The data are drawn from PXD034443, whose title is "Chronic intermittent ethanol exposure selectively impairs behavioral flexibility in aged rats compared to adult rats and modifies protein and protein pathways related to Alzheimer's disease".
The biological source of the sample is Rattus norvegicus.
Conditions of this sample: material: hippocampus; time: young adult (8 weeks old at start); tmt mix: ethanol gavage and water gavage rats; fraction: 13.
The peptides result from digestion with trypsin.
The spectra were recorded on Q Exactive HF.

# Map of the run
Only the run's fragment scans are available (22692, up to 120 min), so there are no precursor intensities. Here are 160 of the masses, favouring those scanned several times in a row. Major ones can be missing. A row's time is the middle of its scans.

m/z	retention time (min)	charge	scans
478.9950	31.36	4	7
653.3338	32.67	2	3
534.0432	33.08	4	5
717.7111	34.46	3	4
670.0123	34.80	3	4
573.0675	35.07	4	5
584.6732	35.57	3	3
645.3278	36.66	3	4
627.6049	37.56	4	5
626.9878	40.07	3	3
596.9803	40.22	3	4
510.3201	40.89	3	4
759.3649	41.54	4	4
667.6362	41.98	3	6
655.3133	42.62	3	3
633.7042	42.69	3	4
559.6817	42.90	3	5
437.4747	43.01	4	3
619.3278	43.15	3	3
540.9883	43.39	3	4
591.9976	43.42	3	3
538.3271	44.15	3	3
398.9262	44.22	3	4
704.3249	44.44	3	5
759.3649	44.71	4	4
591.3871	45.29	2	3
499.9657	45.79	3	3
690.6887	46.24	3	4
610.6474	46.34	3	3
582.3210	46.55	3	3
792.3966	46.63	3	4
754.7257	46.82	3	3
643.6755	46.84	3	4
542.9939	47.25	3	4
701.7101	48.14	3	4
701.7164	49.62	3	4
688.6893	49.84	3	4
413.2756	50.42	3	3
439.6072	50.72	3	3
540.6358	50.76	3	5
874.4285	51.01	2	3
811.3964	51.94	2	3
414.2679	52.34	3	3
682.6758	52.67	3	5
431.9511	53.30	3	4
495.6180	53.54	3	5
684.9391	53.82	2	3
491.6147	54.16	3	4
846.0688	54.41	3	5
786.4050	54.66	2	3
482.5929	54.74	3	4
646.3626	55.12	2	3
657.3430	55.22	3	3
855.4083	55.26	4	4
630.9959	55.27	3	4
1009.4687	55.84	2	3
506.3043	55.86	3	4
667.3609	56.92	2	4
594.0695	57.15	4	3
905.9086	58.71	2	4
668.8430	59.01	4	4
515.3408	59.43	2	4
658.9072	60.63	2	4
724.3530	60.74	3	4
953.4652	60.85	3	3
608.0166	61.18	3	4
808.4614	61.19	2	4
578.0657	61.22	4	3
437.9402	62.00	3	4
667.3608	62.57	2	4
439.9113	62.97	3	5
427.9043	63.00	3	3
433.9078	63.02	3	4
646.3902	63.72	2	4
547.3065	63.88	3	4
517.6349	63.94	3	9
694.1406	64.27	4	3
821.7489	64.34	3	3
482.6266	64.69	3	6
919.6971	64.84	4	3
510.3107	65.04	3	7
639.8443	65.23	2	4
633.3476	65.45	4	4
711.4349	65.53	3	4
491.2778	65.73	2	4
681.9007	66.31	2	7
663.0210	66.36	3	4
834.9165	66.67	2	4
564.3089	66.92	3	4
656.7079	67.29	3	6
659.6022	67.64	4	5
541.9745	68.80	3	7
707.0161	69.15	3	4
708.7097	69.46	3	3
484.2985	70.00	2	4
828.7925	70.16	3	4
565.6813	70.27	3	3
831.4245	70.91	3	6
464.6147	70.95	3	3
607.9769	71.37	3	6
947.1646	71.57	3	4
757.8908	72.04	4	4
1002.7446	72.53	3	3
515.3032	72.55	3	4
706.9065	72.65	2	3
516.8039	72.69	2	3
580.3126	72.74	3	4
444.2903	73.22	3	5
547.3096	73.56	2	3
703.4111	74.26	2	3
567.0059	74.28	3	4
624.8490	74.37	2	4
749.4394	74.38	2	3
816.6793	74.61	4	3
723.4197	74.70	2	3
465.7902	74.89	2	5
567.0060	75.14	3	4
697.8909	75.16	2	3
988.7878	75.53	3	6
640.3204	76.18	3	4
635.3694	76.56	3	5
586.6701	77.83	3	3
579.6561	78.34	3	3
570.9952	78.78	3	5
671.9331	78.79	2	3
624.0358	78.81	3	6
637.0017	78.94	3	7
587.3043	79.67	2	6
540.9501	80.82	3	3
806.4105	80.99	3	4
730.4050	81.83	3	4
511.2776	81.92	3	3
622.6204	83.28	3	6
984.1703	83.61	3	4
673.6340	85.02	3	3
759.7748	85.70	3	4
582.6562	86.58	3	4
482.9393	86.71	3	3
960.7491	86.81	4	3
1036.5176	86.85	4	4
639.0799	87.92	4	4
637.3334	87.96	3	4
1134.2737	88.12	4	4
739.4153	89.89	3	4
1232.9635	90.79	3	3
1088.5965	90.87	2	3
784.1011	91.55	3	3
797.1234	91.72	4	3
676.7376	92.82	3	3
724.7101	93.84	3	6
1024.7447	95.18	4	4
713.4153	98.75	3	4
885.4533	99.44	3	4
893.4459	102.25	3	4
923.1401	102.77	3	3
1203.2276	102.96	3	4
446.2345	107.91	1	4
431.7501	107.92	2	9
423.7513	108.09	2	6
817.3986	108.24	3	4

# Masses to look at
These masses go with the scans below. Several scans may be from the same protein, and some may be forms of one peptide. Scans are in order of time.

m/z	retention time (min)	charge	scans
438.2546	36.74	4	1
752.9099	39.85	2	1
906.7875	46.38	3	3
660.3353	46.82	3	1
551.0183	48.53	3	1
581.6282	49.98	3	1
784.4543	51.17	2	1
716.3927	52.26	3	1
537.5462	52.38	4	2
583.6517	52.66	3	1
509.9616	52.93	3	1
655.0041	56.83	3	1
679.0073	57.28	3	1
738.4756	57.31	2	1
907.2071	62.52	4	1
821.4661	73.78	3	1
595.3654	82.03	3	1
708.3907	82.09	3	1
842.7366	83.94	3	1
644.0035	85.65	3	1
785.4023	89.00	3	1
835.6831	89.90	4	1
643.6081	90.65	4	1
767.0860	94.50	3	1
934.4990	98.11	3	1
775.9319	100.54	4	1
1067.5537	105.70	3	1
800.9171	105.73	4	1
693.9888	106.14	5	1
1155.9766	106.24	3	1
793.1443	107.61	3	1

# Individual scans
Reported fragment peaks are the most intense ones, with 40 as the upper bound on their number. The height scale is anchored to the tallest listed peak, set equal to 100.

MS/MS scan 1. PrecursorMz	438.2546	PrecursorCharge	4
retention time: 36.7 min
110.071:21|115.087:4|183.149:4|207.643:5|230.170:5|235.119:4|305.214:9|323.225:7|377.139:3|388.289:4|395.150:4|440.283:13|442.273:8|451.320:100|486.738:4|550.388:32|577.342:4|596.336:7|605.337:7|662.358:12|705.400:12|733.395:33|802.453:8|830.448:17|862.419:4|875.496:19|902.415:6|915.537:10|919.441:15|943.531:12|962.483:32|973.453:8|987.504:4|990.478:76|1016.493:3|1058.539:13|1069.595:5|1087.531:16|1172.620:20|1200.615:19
Likeliest peptide: [TMTpro]-C[Carbamidomethyl]PHYGAPLVK[TMTpro]
Est. probability: 99%
From: Apoptosis-inducing factor 3 (Aifm3, D3ZF03)
Peak labels:
110.071  H immonium
235.119  internal PH
305.214  tag ion
451.320  y1
486.738  b6-H2O++
550.388  y2
862.419  b4
875.496  p++
919.441  b5
962.483  a6
990.478  b6
1087.531  b7
1172.620  a8
1200.615  b8

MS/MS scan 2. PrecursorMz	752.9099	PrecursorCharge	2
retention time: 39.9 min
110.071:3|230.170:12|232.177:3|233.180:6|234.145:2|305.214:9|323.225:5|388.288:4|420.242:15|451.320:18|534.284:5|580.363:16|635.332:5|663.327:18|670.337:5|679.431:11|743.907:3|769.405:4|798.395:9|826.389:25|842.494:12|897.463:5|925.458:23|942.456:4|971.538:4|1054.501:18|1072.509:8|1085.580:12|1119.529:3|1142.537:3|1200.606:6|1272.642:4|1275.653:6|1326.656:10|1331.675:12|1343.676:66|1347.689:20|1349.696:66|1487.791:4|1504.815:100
Likeliest peptide: [TMTpro]-DNEYVEK[TMTpro]
Est. probability: 99%
From: Exopolyphosphatase PRUNE1 (Prune1, Q6AYG3)
Peak labels:
305.214  tag ion
420.242  b1
451.320  y1
534.284  b2
580.363  y2
635.332  a3
663.327  b3
679.431  y3
743.907  p-H2O++
798.395  a4
826.389  b4
842.494  y4
897.463  a5
925.458  b5
971.538  y5
1054.501  b6
1085.580  y6
1504.815  p

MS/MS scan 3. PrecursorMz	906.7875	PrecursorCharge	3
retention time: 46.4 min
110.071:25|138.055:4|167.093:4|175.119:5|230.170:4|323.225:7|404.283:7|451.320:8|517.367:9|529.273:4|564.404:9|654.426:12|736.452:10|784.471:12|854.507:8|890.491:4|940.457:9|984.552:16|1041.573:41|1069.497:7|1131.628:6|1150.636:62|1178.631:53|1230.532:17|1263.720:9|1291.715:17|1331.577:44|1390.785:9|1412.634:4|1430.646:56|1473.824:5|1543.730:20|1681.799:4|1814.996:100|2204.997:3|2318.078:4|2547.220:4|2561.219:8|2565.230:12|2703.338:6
Likeliest peptide: [TMTpro]-VLHEAEGHIVTC[Carbamidomethyl]ETNTGEVYR
Est. probability: 90%
From: Small nuclear ribonucleoprotein Sm D3 (Snrpd3, A0ABK0L1P4)
Peak labels:
110.071  H immonium
175.119  y1
404.283  b1
517.367  b2
654.426  b3
854.507  b5

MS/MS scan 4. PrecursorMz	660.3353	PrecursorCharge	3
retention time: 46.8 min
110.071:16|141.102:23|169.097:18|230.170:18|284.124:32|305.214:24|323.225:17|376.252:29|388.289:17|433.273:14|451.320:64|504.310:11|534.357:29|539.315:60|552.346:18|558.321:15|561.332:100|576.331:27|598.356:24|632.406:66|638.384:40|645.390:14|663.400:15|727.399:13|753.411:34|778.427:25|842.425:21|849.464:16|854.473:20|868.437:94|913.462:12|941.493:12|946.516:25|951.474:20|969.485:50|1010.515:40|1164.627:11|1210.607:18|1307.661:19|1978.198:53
Likeliest peptide: [TMTpro]-AYVDDTPADEM[Oxidation]K[TMTpro]
Est. probability: 99%
From: Bifunctional glutamate/proline--tRNA ligase (Eprs1, A0A8I6GJ92)
Peak labels:
141.102  internal PA-CO
169.097  internal PA
284.124  internal PAD
305.214  tag ion
376.252  b1
451.320  y1
534.357  y2-CH4SO
539.315  b2
598.356  y2
638.384  b3
663.400  y3-CH4SO
727.399  y3
753.411  b4
778.427  y4-CH4SO
842.425  y4
849.464  y5-CH4SO
868.437  b5
913.462  y5
941.493  a6
946.516  y6-CH4SO
951.474  b6-H2O
969.485  b6
1010.515  y6

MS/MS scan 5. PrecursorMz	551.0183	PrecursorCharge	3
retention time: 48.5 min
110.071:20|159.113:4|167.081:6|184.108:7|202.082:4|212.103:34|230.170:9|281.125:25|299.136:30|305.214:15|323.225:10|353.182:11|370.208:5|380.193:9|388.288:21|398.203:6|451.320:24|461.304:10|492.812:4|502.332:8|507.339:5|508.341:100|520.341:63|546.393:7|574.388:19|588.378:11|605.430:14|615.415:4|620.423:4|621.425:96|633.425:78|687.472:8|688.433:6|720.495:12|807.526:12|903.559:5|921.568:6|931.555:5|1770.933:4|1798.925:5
Likeliest peptide: SK[TMTpro]LPNSVLGK[TMTpro]
Est. probability: 99%
From: EH domain-containing protein 3 (Ehd3, Q8R491)
Peak labels:
184.108  internal PN-CO
202.082  internal NS
212.103  internal PN
281.125  internal PNS-H2O
299.136  internal PNS
305.214  tag ion
398.203  internal PNSV
451.320  y1
502.332  b2-H2O
508.341  y2
520.341  b2
546.393  internal K[TMTpro]L
605.430  a3
615.415  b3-H2O
621.425  y3
633.425  b3
720.495  y4
807.526  y5
903.559  y6-H2O
921.568  y6
931.555  b6

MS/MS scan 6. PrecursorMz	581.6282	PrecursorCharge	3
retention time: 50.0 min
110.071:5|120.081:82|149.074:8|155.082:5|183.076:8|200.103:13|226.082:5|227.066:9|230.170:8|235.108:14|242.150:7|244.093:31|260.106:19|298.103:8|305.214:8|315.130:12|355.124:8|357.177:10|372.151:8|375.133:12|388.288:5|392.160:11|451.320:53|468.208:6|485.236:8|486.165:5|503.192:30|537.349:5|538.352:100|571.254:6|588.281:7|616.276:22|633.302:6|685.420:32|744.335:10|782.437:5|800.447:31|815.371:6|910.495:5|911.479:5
Likeliest peptide: MQDQLQAQDFSK[TMTpro]
Est. probability: 99%
From: EH domain-containing protein 3 (Ehd3, Q8R491)
Peak labels:
120.081  F immonium
200.103  internal QA
235.108  internal FS
242.150  internal QL
244.093  internal QD
260.106  b2
305.214  tag ion
315.130  internal AQD
357.177  internal DQL
372.151  internal QDQ
375.133  b3
451.320  y1
485.236  internal QDQL
486.165  b4-NH3
503.192  b4
538.352  y2
588.281  a5
616.276  b5
685.420  y3
744.335  b6
782.437  y4-H2O
800.447  y4
815.371  b7
910.495  y5-H2O
911.479  y5-NH3

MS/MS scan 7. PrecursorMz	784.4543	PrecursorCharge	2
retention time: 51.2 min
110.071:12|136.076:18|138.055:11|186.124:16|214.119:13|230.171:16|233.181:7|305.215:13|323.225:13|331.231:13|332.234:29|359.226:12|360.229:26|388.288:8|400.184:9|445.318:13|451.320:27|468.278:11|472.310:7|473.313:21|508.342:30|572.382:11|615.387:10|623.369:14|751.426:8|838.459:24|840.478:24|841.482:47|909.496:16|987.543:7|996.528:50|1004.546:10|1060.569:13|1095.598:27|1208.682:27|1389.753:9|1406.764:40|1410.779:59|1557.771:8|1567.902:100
Likeliest peptide: [TMTpro]-YINYGTTK[TMTpro]
Est. probability: 50%
Alternative assignments: other - 50%
From: Vesicular glutamate transporter 2 (Slc17a6, Q9JI12), if the peptide is right
Peak labels:
136.076  Y immonium
305.215  tag ion
451.320  y1
468.278  b1
987.543  y6
1567.902  p

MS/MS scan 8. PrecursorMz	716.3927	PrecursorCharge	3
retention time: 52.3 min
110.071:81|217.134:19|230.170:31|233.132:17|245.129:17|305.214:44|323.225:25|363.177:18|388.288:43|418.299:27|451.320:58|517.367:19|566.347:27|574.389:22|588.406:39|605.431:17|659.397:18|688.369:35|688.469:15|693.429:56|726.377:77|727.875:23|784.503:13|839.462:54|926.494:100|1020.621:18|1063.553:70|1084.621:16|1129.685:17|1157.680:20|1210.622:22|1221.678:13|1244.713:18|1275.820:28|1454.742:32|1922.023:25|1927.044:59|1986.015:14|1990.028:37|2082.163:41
Likeliest peptide: M[Oxidation]IK[TMTpro]PFFHSLC[Carbamidomethyl]DK[TMTpro]
Est. probability: 99%
From: Thioredoxin (Txn, P11232)
Peak labels:
110.071  H immonium
217.134  internal PF-CO
233.132  a2
245.129  internal PF
305.214  tag ion
451.320  y1
566.347  y2
693.429  b3
726.377  y3
727.875  y9++
839.462  y4
926.494  y5
1020.621  b6-CH4SO
1063.553  y6
1084.621  b6
1157.680  b7-CH4SO
1210.622  y7
1221.678  b7
1244.713  b8-CH4SO
1454.742  y9

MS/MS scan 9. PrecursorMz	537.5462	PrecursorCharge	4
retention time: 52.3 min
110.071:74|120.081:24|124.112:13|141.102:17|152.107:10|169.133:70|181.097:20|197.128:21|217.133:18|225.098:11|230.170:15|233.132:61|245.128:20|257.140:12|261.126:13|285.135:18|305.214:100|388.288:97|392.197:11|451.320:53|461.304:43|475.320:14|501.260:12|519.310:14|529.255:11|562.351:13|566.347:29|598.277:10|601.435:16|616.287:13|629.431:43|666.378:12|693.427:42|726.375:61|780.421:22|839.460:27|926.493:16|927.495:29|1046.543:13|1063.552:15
The same neutral mass as scan 8, at another charge and at about the same time. Recurring here: scan 8's b3, y1, y2, y3, y4, y5 and y6.
Likeliest peptide: M[Oxidation]IK[TMTpro]PFFHSLC[Carbamidomethyl]DK[TMTpro]
Est. probability: 99%
From: Thioredoxin (Txn, P11232)
Peak labels:
110.071  H immonium
120.081  F immonium
197.128  b2-CH4SO
233.132  a2
261.126  b2
305.214  tag ion
392.197  internal PFF
451.320  y1
529.255  internal PFFH
566.347  y2
616.287  internal PFFHS
629.431  b3-CH4SO
693.427  b3
726.375  y3
839.460  y4
926.493  y5
1063.552  y6

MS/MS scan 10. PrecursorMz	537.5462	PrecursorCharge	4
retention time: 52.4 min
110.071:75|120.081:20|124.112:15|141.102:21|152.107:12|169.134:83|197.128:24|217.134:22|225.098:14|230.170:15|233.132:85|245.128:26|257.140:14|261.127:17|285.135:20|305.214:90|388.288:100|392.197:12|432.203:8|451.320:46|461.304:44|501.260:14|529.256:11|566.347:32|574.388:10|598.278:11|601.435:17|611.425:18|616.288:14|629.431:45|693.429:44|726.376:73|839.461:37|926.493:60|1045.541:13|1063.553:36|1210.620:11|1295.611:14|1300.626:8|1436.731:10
The same precursor as scan 9 and at about the same time. The peaks in common include that scan's b2, b3, y1, y2, y3, y4, y5 and y6.
Likeliest peptide: M[Oxidation]IK[TMTpro]PFFHSLC[Carbamidomethyl]DK[TMTpro]
Est. probability: 99%
From: Thioredoxin (Txn, P11232)
Peak labels:
110.071  H immonium
120.081  F immonium
197.128  b2-CH4SO
217.134  internal PF-CO
225.098  internal HS
233.132  a2
245.128  internal PF
257.140  internal FH-CO
261.127  b2
285.135  internal FH
305.214  tag ion
392.197  internal PFF
432.203  internal FFH
451.320  y1
529.256  internal PFFH
566.347  y2
616.288  internal PFFHS
629.431  b3-CH4SO
693.429  b3
726.376  y3
839.461  y4
926.493  y5
1045.541  y6-H2O
1063.553  y6
1210.620  y7
1436.731  y9-H2O

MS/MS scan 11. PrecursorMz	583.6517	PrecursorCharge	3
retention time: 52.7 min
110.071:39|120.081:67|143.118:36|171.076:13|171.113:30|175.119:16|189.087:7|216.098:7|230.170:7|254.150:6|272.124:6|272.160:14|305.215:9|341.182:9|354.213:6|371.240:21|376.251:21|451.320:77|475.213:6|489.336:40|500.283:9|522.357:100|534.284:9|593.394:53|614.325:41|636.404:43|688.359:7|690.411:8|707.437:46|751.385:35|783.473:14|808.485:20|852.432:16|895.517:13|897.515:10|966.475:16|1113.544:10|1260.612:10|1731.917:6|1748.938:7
Likeliest peptide: [TMTpro]-AIFFNTHNEPVR
Est. probability: 99%
From: Exopolyphosphatase PRUNE1 (Prune1, Q6AYG3)
Peak labels:
110.071  H immonium
120.081  F immonium
175.119  y1
216.098  internal NT
305.215  tag ion
354.213  y3-NH3
371.240  y3
376.251  b1
489.336  b2
500.283  y4
614.325  y5
636.404  b3
751.385  y6
783.473  b4
852.432  y7
897.515  b5
966.475  y8
1113.544  y9
1260.612  y10
1748.938  p

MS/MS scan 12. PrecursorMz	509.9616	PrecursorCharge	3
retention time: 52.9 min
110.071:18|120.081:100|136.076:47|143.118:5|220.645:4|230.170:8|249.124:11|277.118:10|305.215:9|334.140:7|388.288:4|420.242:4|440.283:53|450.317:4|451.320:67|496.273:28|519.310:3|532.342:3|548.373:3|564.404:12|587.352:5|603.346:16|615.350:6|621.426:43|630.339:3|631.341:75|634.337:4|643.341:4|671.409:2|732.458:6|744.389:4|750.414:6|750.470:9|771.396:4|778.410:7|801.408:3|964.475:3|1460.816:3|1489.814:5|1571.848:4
Likeliest peptide: [TMTpro]-YYFEGIK[TMTpro]
Est. probability: 99%
From: Activator of 90 kDa heat shock protein ATPase homolog 1 (Ahsa1, M0R811)
Peak labels:
120.081  F immonium
136.076  Y immonium
249.124  internal FE-CO
277.118  internal FE
305.215  tag ion
334.140  internal FEG
440.283  a1
451.320  y1
564.404  y2
603.346  a2
621.426  y3
631.341  b2
732.458  y4-H2O
750.414  a3
750.470  y4
778.410  b3
964.475  b5

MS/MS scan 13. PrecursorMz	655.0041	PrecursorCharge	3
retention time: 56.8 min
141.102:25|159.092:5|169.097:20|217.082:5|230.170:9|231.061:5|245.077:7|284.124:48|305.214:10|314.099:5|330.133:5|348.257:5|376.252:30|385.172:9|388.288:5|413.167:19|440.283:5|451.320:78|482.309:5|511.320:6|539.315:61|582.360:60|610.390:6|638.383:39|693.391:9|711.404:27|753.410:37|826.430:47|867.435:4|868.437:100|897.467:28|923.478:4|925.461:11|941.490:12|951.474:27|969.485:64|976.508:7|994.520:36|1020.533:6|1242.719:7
Compared with scan 4, the neutral mass is about 15.99 Da lighter. The peaks in common include that scan's b1, b2, b3, b4, b5, b6 and y1. Moved by the same mass: that scan's y2 to 582.360, y3 to 711.404, y4 to 826.430, y5 to 897.467, y6 to 994.520.
Likeliest peptide: [TMTpro]-AYVDDTPADEMK[TMTpro]
Est. probability: 99%
From: Bifunctional glutamate/proline--tRNA ligase (Eprs1, A0A8I6GJ92)
Peak labels:
141.102  internal PA-CO
169.097  internal PA
217.082  internal DT
231.061  internal DD
245.077  internal DE
284.124  internal PAD
305.214  tag ion
348.257  a1
376.252  b1
385.172  internal DTPA
413.167  internal PADE
451.320  y1
511.320  a2
539.315  b2
582.360  y2
610.390  a3
638.383  b3
693.391  y3-H2O
711.404  y3
753.410  b4
826.430  y4
868.437  b5
897.467  y5
941.490  a6
951.474  b6-H2O
969.485  b6
976.508  y6-H2O
994.520  y6

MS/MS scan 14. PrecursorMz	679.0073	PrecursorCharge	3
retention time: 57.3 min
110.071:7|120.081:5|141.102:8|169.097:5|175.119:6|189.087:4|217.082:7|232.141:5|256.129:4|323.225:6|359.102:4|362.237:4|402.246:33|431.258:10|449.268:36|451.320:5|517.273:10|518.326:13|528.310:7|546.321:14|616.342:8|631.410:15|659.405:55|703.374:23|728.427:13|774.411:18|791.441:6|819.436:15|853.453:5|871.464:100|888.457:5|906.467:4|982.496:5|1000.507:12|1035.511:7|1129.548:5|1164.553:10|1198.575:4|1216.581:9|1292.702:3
Likeliest peptide: [TMTpro]-GSPLC[Carbamidomethyl]SEEPASVDGIGR
Est. probability: 99%
From: NHS-like 1 (Nhsl1, A0A8I6ASC1)
Peak labels:
141.102  internal PA-CO
169.097  internal PA
175.119  y1
189.087  internal SE-CO
217.082  internal SE
232.141  y2
256.129  internal PAS
362.237  b1
402.246  y4
431.258  b2-H2O
449.268  b2
517.273  y5
518.326  a3
528.310  b3-H2O
546.321  b3
616.342  y6
631.410  a4
659.405  b4
703.374  y7
774.411  y8
791.441  a5
819.436  b5
853.453  y9-H2O
871.464  y9
888.457  b6-H2O
906.467  b6
982.496  y10-H2O
1000.507  y10
1035.511  b7
1129.548  y11
1164.553  b8
1198.575  y12-H2O
1216.581  y12

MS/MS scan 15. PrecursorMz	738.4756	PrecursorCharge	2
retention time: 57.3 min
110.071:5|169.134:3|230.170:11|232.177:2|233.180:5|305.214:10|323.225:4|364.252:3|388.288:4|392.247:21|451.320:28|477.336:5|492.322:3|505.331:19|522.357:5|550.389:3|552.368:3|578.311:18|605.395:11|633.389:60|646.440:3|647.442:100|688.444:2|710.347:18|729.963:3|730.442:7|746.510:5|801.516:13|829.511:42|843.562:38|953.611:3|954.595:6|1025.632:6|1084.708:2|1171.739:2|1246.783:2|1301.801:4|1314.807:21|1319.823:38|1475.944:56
Likeliest peptide: [TMTpro]-SLQPVPVK[TMTpro]
Est. probability: 99%
From: Xaa-Pro aminopeptidase 3 (Xpnpep3, B5DEQ3)
Peak labels:
305.214  tag ion
364.252  a1
392.247  b1
451.320  y1
477.336  a2
505.331  b2
550.389  y2
605.395  a3
633.389  b3
647.442  y3
729.963  p-NH3++
730.442  b4
746.510  y4
801.516  a5
829.511  b5
843.562  y5
954.595  y6-NH3
1025.632  b7
1084.708  y7
1475.944  p

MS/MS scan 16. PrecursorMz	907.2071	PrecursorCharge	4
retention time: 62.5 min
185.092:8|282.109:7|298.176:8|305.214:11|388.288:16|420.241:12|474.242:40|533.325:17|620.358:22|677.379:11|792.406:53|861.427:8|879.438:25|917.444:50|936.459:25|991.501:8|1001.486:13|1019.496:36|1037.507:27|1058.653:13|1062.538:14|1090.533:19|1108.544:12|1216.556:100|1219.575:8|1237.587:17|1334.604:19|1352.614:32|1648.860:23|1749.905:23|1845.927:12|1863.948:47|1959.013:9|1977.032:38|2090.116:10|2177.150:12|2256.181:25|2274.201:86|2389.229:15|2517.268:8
Likeliest peptide: [TMTpro]-DLSGDSGTAEDPSLLNTK[TMTpro]PSDGGTLDGNQR
Est. probability: 99%
From: Opioid growth factor receptor (Ogfr, Q9QXY4)
Peak labels:
185.092  internal PS
298.176  internal PSL
305.214  tag ion
420.241  b1
474.242  y4
533.325  b2
620.358  b3
677.379  b4
792.406  b5
861.427  b6-H2O
879.438  b6
917.444  y9
936.459  b7
1019.496  b8-H2O
1037.507  b8
1090.533  b9-H2O
1108.544  b9
1216.556  y12
1219.575  b10-H2O
1237.587  b10
1334.604  b11-H2O
1352.614  b11
1648.860  y13
1749.905  y14
1845.927  y15-H2O
1863.948  y15
1959.013  y16-H2O
1977.032  y16
2090.116  y17
2177.150  y18
2256.181  y19-H2O
2274.201  y19
2389.229  y20

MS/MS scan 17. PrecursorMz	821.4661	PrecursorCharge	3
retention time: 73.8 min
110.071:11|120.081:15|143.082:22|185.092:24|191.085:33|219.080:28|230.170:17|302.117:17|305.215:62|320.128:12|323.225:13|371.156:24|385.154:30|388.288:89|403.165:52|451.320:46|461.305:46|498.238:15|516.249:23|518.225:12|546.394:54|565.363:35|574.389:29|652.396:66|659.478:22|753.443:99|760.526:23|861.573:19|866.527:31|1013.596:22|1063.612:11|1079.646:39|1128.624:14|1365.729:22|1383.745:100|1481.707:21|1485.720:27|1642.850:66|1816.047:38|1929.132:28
Likeliest peptide: SMTTILK[TMTpro]PSADFLTSNK[TMTpro]
Est. probability: 99%
From: Dedicator of cytokinesis 9 (Dock9, F1LSM8)
Peak labels:
120.081  F immonium
185.092  internal PS
191.085  a2
219.080  b2
302.117  b3-H2O
305.215  tag ion
320.128  b3
371.156  internal PSAD
403.165  b4-H2O
451.320  y1
516.249  b5-H2O
518.225  internal PSADF
546.394  internal LK[TMTpro]
565.363  y2
652.396  y3
659.478  internal ILK[TMTpro]
753.443  y4
760.526  internal TILK[TMTpro]
866.527  y5
1013.596  y6
1079.646  b7
1128.624  y7
1365.729  y10-H2O
1383.745  y10
1816.047  y11
1929.132  y12

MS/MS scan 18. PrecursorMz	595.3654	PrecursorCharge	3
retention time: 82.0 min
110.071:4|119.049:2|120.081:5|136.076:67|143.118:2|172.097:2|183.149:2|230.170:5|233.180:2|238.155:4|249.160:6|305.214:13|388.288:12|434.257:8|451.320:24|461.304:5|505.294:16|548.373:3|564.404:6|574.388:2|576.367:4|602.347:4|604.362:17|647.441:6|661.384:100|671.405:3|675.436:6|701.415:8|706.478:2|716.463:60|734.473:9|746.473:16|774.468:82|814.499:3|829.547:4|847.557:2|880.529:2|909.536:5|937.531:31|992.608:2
Likeliest peptide: [TMTpro]-EAVGIYIST[Dehydrated]LK[TMTpro]
Est. probability: 85%
Alternative assignments: [TMTpro]-EAVGIYIS[Dehydrated]TLK[TMTpro] - 5%
Too few site-determining ions to place the modification firmly.
From: Activator of 90 kDa heat shock protein ATPase homolog 1 (Ahsa1, M0R811)
Peak labels for the leading candidate:
136.076  Y immonium
305.214  tag ion
434.257  b1
451.320  y1
505.294  b2
564.404  y2
576.367  a3
604.362  b3
647.441  y3
661.384  b4
716.463  y4-H2O
734.473  y4
746.473  a5
774.468  b5
829.547  y5-H2O
847.557  y5
909.536  a6
937.531  b6
992.608  y6-H2O

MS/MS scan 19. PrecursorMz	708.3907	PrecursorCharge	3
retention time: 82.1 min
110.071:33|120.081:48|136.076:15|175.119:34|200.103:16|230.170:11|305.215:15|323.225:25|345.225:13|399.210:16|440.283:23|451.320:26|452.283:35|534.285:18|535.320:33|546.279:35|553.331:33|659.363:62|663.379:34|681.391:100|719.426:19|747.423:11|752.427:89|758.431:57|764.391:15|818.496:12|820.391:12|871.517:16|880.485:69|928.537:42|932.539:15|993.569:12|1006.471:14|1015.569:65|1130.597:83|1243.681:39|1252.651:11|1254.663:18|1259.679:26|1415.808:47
Likeliest peptide: [TMTpro]-FTQAQLDSGLVLFSHR
Est. probability: 99%
From: Chondroitin sulfate proteoglycan 4 (Cspg4, Q00657)
Peak labels:
110.071  H immonium
120.081  F immonium
175.119  y1
200.103  internal QA
305.215  tag ion
399.210  y3
452.283  b1
535.320  b2-H2O
546.279  y4
553.331  b2
659.363  y5
663.379  b3-H2O
681.391  b3
752.427  b4
758.431  y6
871.517  y7
880.485  b5
928.537  y8
993.569  b6
1015.569  y9
1130.597  y10
1243.681  y11
1252.651  b9

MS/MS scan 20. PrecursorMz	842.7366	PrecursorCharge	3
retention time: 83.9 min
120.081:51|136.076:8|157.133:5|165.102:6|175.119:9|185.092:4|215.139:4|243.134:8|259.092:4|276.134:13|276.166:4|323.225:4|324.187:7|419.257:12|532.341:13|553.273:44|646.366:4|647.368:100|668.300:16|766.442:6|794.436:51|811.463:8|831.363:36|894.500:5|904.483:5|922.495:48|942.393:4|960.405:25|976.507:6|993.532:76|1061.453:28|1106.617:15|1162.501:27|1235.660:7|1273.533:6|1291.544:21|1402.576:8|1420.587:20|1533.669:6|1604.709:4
Likeliest peptide: [TMTpro]-NLDFQALEETTEYDGGYTR
Est. probability: 99%
From: Ubiquitin-protein ligase E3A (Ube3a, A0ABK0L068)
Peak labels:
120.081  F immonium
136.076  Y immonium
175.119  y1
215.139  internal LE-CO
243.134  internal LE
259.092  internal EE
276.134  internal FQ
276.166  y2
419.257  b1
532.341  b2
553.273  y5
647.368  b3
668.300  y6
766.442  a4
794.436  b4
831.363  y7
894.500  a5
904.483  b5-H2O
922.495  b5
942.393  y8-H2O
960.405  y8
976.507  b6-NH3
993.532  b6
1061.453  y9
1106.617  b7
1162.501  y10
1235.660  b8
1273.533  y11-H2O
1291.544  y11
1402.576  y12-H2O
1420.587  y12
1533.669  y13
1604.709  y14

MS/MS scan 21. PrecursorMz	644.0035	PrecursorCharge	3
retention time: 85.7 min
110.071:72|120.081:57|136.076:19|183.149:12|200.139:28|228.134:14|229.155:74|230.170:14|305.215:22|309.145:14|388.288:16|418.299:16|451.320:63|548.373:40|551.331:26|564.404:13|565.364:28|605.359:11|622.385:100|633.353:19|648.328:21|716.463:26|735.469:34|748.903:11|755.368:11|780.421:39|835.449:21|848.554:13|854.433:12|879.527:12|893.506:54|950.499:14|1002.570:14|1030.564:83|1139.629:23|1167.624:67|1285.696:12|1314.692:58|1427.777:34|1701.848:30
Likeliest peptide: [TMTpro]-AQEFIHHFLC[Carbamidomethyl]NPL
Est. probability: 99%
From: Type II inositol 1,4,5-trisphosphate 5-phosphatase (Inpp5b, D4A2N2)
Peak labels:
110.071  H immonium
120.081  F immonium
229.155  y2
305.215  tag ion
605.359  a3
633.353  b3
780.421  b4
893.506  b5
1002.570  a6
1030.564  b6
1139.629  a7
1167.624  b7
1314.692  b8
1427.777  b9
1701.848  b11

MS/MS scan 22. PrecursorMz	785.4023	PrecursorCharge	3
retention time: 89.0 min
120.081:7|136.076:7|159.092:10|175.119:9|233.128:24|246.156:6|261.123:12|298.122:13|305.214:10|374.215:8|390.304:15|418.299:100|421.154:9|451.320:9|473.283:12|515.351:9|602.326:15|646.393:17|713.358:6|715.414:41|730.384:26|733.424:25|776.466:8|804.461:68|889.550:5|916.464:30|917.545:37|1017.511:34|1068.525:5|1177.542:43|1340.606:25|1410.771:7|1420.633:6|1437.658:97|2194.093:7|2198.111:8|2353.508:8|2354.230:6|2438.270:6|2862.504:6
Likeliest peptide: [TMTpro]-IPMSALPYC[Carbamidomethyl]TWQEVQAR
Est. probability: 99%
From: Autophagy-related protein 9A (Atg9a, Q5FWU3)
Peak labels:
136.076  Y immonium
159.092  W immonium
175.119  y1
233.128  internal PY-CO
246.156  y2
261.123  internal PY
305.214  tag ion
374.215  y3
390.304  a1
418.299  b1
421.154  internal PYC[Carbamidomethyl]
473.283  y4
515.351  b2
602.326  y5
646.393  b3
713.358  y6-NH3
715.414  b4-H2O
730.384  y6
733.424  b4
776.466  a5
804.461  b5
889.550  a6
916.464  y7
917.545  b6
1017.511  y8
1177.542  y9
1340.606  y10
1420.633  y11-NH3
1437.658  y11

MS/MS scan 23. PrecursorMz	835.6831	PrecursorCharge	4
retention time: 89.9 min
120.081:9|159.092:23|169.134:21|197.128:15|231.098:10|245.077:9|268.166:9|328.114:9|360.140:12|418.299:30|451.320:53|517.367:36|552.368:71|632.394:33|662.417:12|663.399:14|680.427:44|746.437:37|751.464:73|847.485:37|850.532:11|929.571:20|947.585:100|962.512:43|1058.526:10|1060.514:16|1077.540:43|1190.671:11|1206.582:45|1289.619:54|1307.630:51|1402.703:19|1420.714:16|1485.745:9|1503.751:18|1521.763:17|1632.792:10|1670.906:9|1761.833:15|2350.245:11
Likeliest peptide: [TMTpro]-IVDNTDDETLTEEWALDQPVAQTK[TMTpro]
Est. probability: 99%
From: Bridge-like lipid transfer protein family member 1 (Bltp1, F1LVK0)
Peak labels:
159.092  W immonium
169.134  internal PV-CO
197.128  internal PV
231.098  internal ET
245.077  internal DE
268.166  internal PVA
360.140  internal TEE
418.299  b1
451.320  y1
517.367  b2
552.368  y2
632.394  b3
662.417  y3-H2O
663.399  y3-NH3
680.427  y3
746.437  b4
751.464  y4
847.485  b5
850.532  y5
929.571  y6-H2O
947.585  y6
962.512  b6
1060.514  b7-NH3
1077.540  b7
1190.671  y8
1206.582  b8
1289.619  b9-H2O
1307.630  b9
1402.703  b10-H2O
1420.714  b10
1503.751  b11-H2O
1521.763  b11
1632.792  b12-H2O
1761.833  b13-H2O

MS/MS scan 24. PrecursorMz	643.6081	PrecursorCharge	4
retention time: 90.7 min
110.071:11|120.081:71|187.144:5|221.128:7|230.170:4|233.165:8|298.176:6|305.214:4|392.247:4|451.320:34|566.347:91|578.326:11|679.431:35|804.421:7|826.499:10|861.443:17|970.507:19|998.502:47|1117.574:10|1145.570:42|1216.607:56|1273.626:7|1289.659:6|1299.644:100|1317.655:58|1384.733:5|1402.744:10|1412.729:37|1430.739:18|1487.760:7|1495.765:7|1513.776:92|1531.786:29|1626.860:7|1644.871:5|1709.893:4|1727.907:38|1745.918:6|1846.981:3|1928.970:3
Likeliest peptide: [TMTpro]-SWPEGHFATITLTFIDK[TMTpro]
Est. probability: 99%
From: Activator of 90 kDa heat shock protein ATPase homolog 1 (Ahsa1, M0R811)
Peak labels:
110.071  H immonium
120.081  F immonium
305.214  tag ion
392.247  b1
451.320  y1
566.347  y2
578.326  b2
679.431  y3
804.421  b4
826.499  y4
861.443  b5
970.507  a6
998.502  b6
1117.574  a7
1145.570  b7
1216.607  b8
1289.659  a9
1299.644  b9-H2O
1317.655  b9
1402.744  a10
1412.729  b10-H2O
1430.739  b10
1513.776  b11-H2O
1531.786  b11
1626.860  b12-H2O
1644.871  b12
1727.907  b13-H2O
1745.918  b13

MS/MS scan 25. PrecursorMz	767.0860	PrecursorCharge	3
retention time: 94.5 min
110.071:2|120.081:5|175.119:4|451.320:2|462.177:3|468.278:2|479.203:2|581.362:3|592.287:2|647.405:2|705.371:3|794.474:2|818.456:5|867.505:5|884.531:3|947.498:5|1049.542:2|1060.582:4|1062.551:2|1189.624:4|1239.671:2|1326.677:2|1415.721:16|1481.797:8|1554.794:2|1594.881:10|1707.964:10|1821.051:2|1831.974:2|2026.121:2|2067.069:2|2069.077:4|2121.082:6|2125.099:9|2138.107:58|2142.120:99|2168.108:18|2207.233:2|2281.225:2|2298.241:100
Likeliest peptide: [TMTpro]-YLFRPEEIELLIC[Carbamidomethyl]GSR
Est. probability: 99%
From: Ubiquitin-protein ligase E3A (Ube3a, A0ABK0L068)
Peak labels:
120.081  F immonium
175.119  y1
462.177  y4-NH3
468.278  b1
479.203  y4
581.362  b2
592.287  y5
705.371  y6
818.456  y7
867.505  b4-NH3
884.531  b4
947.498  y8
1060.582  y9
1189.624  y10
1239.671  b7
1415.721  y12
1481.797  b9
1554.794  y13-NH3
1594.881  b10
1707.964  b11
1821.051  b12
1831.974  y15

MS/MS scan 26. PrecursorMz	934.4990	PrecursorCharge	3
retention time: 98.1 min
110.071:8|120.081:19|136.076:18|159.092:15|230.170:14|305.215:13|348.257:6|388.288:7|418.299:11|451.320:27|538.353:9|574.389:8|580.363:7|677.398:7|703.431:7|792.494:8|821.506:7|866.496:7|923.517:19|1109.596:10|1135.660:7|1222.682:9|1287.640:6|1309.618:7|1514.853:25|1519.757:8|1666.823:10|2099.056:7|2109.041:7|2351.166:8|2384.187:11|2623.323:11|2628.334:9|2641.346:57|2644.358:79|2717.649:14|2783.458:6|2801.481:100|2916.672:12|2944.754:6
Likeliest peptide: no reliable match

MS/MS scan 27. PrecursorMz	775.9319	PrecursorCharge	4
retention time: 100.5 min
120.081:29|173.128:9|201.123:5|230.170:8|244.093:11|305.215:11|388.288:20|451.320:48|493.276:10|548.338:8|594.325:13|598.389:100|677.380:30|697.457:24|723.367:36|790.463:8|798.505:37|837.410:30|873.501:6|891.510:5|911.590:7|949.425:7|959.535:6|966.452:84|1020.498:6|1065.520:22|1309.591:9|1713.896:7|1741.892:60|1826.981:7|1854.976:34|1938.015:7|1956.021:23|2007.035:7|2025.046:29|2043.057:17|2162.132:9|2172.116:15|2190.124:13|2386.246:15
Likeliest peptide: [TMTpro]-GMTENEVEDK[TMTpro]LTSFITVFK[TMTpro]
Est. probability: 99%
From: Cullin 2 (Cul2, D4A0H4)
Peak labels:
120.081  F immonium
173.128  internal TV-CO
201.123  internal TV
244.093  internal EN
305.215  tag ion
451.320  y1
493.276  b2
548.338  internal DK[TMTpro]
594.325  b3
598.389  y2
677.380  internal EDK[TMTpro]
697.457  y3
723.367  b4
790.463  internal EDK[TMTpro]L
798.505  y4
837.410  b5
911.590  y5
949.425  b6-NH3
966.452  b6
1065.520  b7
1309.591  b9
1713.896  a10
1741.892  b10
1826.981  a11
1854.976  b11
1938.015  b12-H2O
1956.021  b12
2025.046  b13-H2O
2043.057  b13
2162.132  a14
2172.116  b14-H2O
2190.124  b14
2386.246  b16-H2O

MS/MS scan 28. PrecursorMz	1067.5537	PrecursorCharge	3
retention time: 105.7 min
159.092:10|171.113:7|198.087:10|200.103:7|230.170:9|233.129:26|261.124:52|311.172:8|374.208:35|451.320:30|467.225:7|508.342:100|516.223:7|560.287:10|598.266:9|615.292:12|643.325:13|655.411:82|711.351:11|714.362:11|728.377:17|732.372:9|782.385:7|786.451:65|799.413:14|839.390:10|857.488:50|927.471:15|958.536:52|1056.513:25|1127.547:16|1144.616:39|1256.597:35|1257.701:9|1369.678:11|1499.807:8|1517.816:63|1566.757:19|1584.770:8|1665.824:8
Likeliest peptide: VAAQNMLAQEAEINTVPYLWTAMFGK[TMTpro]
Est. probability: 99%
From: Apoptosis-inducing factor 3 (Aifm3, D3ZF03)
Peak labels:
159.092  W immonium
171.113  b2
200.103  internal AQ
233.129  internal PY-CO
261.124  internal PY
374.208  internal PYL
451.320  y1
467.225  b5-NH3
508.342  y2
560.287  internal PYLW
598.266  b6-NH3
615.292  b6
655.411  y3
711.351  b7-NH3
728.377  b7
732.372  internal PYLWTA
782.385  b8-NH3
786.451  y4
799.413  b8
857.488  y5
927.471  b9
958.536  y6
1056.513  b10
1127.547  b11
1144.616  y7
1256.597  b12
1257.701  y8
1369.678  b13
1499.807  y10-H2O
1517.816  y10
1566.757  b15-H2O
1584.770  b15
1665.824  b16-H2O

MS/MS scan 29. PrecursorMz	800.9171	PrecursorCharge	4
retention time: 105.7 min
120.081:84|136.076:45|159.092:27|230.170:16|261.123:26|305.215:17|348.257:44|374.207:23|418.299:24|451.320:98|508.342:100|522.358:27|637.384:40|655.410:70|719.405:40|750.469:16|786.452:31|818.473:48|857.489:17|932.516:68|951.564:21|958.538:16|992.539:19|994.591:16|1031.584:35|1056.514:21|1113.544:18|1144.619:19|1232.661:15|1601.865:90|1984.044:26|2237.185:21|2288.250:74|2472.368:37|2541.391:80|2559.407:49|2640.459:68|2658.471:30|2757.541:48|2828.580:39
Same neutral mass as scan 28, in a different charge state and at about the same time. Recurring here: that scan's b10, y1, y2, y3, y4, y5, y6 and y7.
Likeliest peptide: VAAQNMLAQEAEINTVPYLWTAMFGK[TMTpro]
Est. probability: 90%
From: Apoptosis-inducing factor 3 (Aifm3, D3ZF03)
Peak labels:
120.081  F immonium
136.076  Y immonium
159.092  W immonium
305.215  tag ion
374.207  internal PYL
451.320  y1
508.342  y2
655.410  y3
786.452  y4
857.489  y5
958.538  y6
1056.514  b10
1144.619  y7

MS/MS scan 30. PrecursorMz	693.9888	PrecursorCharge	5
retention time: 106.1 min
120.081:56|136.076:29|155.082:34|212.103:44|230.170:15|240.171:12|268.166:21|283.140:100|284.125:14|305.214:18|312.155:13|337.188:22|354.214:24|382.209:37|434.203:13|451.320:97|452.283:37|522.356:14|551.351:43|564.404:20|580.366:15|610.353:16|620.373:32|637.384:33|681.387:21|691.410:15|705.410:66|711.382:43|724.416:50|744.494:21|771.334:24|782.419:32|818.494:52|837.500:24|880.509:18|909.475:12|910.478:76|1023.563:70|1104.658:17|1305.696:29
Likeliest peptide: [TMTpro]-FVC[Carbamidomethyl]AQLPNAVLESISVIDTPGILSGEK[TMTpro]
Est. probability: 99%
From: EH domain-containing protein 3 (Ehd3, Q8R491)
Peak labels:
120.081  F immonium
155.082  internal PG
212.103  internal PN
268.166  internal PGI
283.140  internal PNA
305.214  tag ion
382.209  internal PNAV
451.320  y1
452.283  b1
551.351  b2
580.366  y2
637.384  y3
711.382  b3
724.416  y4
782.419  b4
837.500  y5
910.478  b5
1023.563  b6
1104.658  y8
1305.696  b9

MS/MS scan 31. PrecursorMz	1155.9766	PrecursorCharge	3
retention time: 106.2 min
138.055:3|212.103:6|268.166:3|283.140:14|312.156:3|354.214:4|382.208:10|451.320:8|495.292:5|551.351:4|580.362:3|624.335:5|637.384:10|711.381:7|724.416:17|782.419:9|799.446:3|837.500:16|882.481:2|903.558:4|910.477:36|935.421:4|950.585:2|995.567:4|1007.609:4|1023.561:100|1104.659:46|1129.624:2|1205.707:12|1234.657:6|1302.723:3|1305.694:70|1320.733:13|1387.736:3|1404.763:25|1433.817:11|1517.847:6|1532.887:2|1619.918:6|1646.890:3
Same neutral mass as scan 30, at another charge and at about the same time. Recurring here: scan 30's b6, b9, y1, y2, y3, y4, y5 and y8.
Likeliest peptide: [TMTpro]-FVC[Carbamidomethyl]AQLPNAVLESISVIDTPGILSGEK[TMTpro]
Est. probability: 99%
From: EH domain-containing protein 3 (Ehd3, Q8R491)
Peak labels:
212.103  internal PN
268.166  internal PGI
283.140  internal PNA
382.208  internal PNAV
451.320  y1
495.292  internal PNAVL
551.351  b2
580.362  y2
624.335  internal PNAVLE
637.384  y3
711.381  b3
724.416  y4
782.419  b4
837.500  y5
882.481  a5
910.477  b5
950.585  y6
995.567  a6
1007.609  y7
1023.561  b6
1104.659  y8
1205.707  y9
1234.657  b8
1302.723  y10-H2O
1305.694  b9
1320.733  y10
1387.736  b10-NH3
1404.763  b10
1433.817  y11
1517.847  b11
1532.887  y12
1619.918  y13
1646.890  b12

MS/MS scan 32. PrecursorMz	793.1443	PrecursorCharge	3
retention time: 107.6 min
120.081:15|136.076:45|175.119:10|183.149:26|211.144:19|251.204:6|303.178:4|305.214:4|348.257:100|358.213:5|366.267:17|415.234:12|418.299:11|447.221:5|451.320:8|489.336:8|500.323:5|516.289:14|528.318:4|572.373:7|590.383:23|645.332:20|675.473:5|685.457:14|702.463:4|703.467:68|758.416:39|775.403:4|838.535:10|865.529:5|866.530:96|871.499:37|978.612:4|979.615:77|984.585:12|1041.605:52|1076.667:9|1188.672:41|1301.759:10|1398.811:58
Likeliest peptide: [TMTpro]-IATLYLPLFGLLIENVQR
Est. probability: 99%
From: Dedicator of cytokinesis 9 (Dock9, F1LSM8)
Peak labels:
120.081  F immonium
136.076  Y immonium
175.119  y1
183.149  internal LP-CO
211.144  internal LP
303.178  y2
305.214  tag ion
358.213  internal PLF
415.234  internal PLFG
418.299  b1
489.336  b2
516.289  y4
528.318  internal PLFGL
572.373  b3-H2O
590.383  b3
645.332  y5
675.473  a4
685.457  b4-H2O
703.467  b4
758.416  y6
838.535  a5
866.530  b5
871.499  y7
979.615  b6
984.585  y8
1041.605  y9
1076.667  b7
1188.672  y10
1301.759  y11
1398.811  y12

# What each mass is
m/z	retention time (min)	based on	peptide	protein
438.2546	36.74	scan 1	[TMTpro]-C[Carbamidomethyl]PHYGAPLVK[TMTpro]	Aifm3
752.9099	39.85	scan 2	[TMTpro]-DNEYVEK[TMTpro]	Prune1
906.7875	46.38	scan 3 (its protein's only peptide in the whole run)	[TMTpro]-VLHEAEGHIVTC[Carbamidomethyl]ETNTGEVYR	Snrpd3 (rests on one peptide)
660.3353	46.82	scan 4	[TMTpro]-AYVDDTPADEM[Oxidation]K[TMTpro]	Eprs1
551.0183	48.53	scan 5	SK[TMTpro]LPNSVLGK[TMTpro]	Ehd3
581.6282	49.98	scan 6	MQDQLQAQDFSK[TMTpro]	Ehd3
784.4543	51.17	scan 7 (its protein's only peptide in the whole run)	[TMTpro]-YINYGTTK[TMTpro] (uncertain)	Slc17a6, if the peptide is right (rests on one peptide)
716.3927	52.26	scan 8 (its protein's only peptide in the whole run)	M[Oxidation]IK[TMTpro]PFFHSLC[Carbamidomethyl]DK[TMTpro]	Txn (rests on one peptide)
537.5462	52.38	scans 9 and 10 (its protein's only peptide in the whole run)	M[Oxidation]IK[TMTpro]PFFHSLC[Carbamidomethyl]DK[TMTpro]	Txn (rests on one peptide)
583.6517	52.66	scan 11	[TMTpro]-AIFFNTHNEPVR	Prune1
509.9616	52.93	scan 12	[TMTpro]-YYFEGIK[TMTpro]	Ahsa1
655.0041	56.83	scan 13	[TMTpro]-AYVDDTPADEMK[TMTpro]	Eprs1
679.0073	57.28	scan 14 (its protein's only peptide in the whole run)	[TMTpro]-GSPLC[Carbamidomethyl]SEEPASVDGIGR	Nhsl1 (rests on one peptide)
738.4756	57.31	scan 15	[TMTpro]-SLQPVPVK[TMTpro]	Xpnpep3
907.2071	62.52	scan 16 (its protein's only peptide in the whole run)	[TMTpro]-DLSGDSGTAEDPSLLNTK[TMTpro]PSDGGTLDGNQR	Ogfr (rests on one peptide)
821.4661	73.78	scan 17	SMTTILK[TMTpro]PSADFLTSNK[TMTpro]	Dock9
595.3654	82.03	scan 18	[TMTpro]-EAVGIYIST[Dehydrated]LK[TMTpro] (site uncertain)	Ahsa1
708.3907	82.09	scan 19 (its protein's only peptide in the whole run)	[TMTpro]-FTQAQLDSGLVLFSHR	Cspg4 (rests on one peptide)
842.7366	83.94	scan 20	[TMTpro]-NLDFQALEETTEYDGGYTR	Ube3a
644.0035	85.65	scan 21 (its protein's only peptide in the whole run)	[TMTpro]-AQEFIHHFLC[Carbamidomethyl]NPL	Inpp5b (rests on one peptide)
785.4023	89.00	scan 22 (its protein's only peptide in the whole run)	[TMTpro]-IPMSALPYC[Carbamidomethyl]TWQEVQAR	Atg9a (rests on one peptide)
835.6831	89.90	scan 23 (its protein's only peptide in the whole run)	[TMTpro]-IVDNTDDETLTEEWALDQPVAQTK[TMTpro]	Bltp1 (rests on one peptide)
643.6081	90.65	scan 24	[TMTpro]-SWPEGHFATITLTFIDK[TMTpro]	Ahsa1
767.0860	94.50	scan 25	[TMTpro]-YLFRPEEIELLIC[Carbamidomethyl]GSR	Ube3a
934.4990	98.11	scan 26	not assigned	-
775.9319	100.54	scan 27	[TMTpro]-GMTENEVEDK[TMTpro]LTSFITVFK[TMTpro]	Cul2
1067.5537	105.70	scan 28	VAAQNMLAQEAEINTVPYLWTAMFGK[TMTpro]	Aifm3
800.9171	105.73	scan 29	VAAQNMLAQEAEINTVPYLWTAMFGK[TMTpro]	Aifm3
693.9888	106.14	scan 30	[TMTpro]-FVC[Carbamidomethyl]AQLPNAVLESISVIDTPGILSGEK[TMTpro]	Ehd3
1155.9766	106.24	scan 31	[TMTpro]-FVC[Carbamidomethyl]AQLPNAVLESISVIDTPGILSGEK[TMTpro]	Ehd3
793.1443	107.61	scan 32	[TMTpro]-IATLYLPLFGLLIENVQR	Dock9

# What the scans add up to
- Scans 1, 28 and 29: 2 peptides of Apoptosis-inducing factor 3 (Aifm3, D3ZF03). These scans cover residues 109-118 and 494-519 of its 604 residues.
- Scans 2 and 11: 2 peptides of Exopolyphosphatase PRUNE1 (Prune1, Q6AYG3). These scans cover residues 194-200 and 286-297 of its 454 residues.
- Scans 5, 6, 30 and 31: 3 peptides of EH domain-containing protein 3 (Ehd3, Q8R491). These scans cover residues 136-162, 359-370 and 474-483 of its 535 residues.
- Scans 12, 18 and 24: 3 peptides of Activator of 90 kDa heat shock protein ATPase homolog 1 (Ahsa1, M0R811). These scans cover residues 146-156, 278-294 and 322-328 of its 338 residues.
- Scans 17 and 32: 2 peptides of Dedicator of cytokinesis 9 (Dock9, F1LSM8). These scans cover residues 936-952 and 1159-1176 of its 2116 residues.
- Scans 20 and 25: 2 peptides of Ubiquitin-protein ligase E3A (Ube3a, A0ABK0L068). These scans cover residues 741-775 of its 868 residues.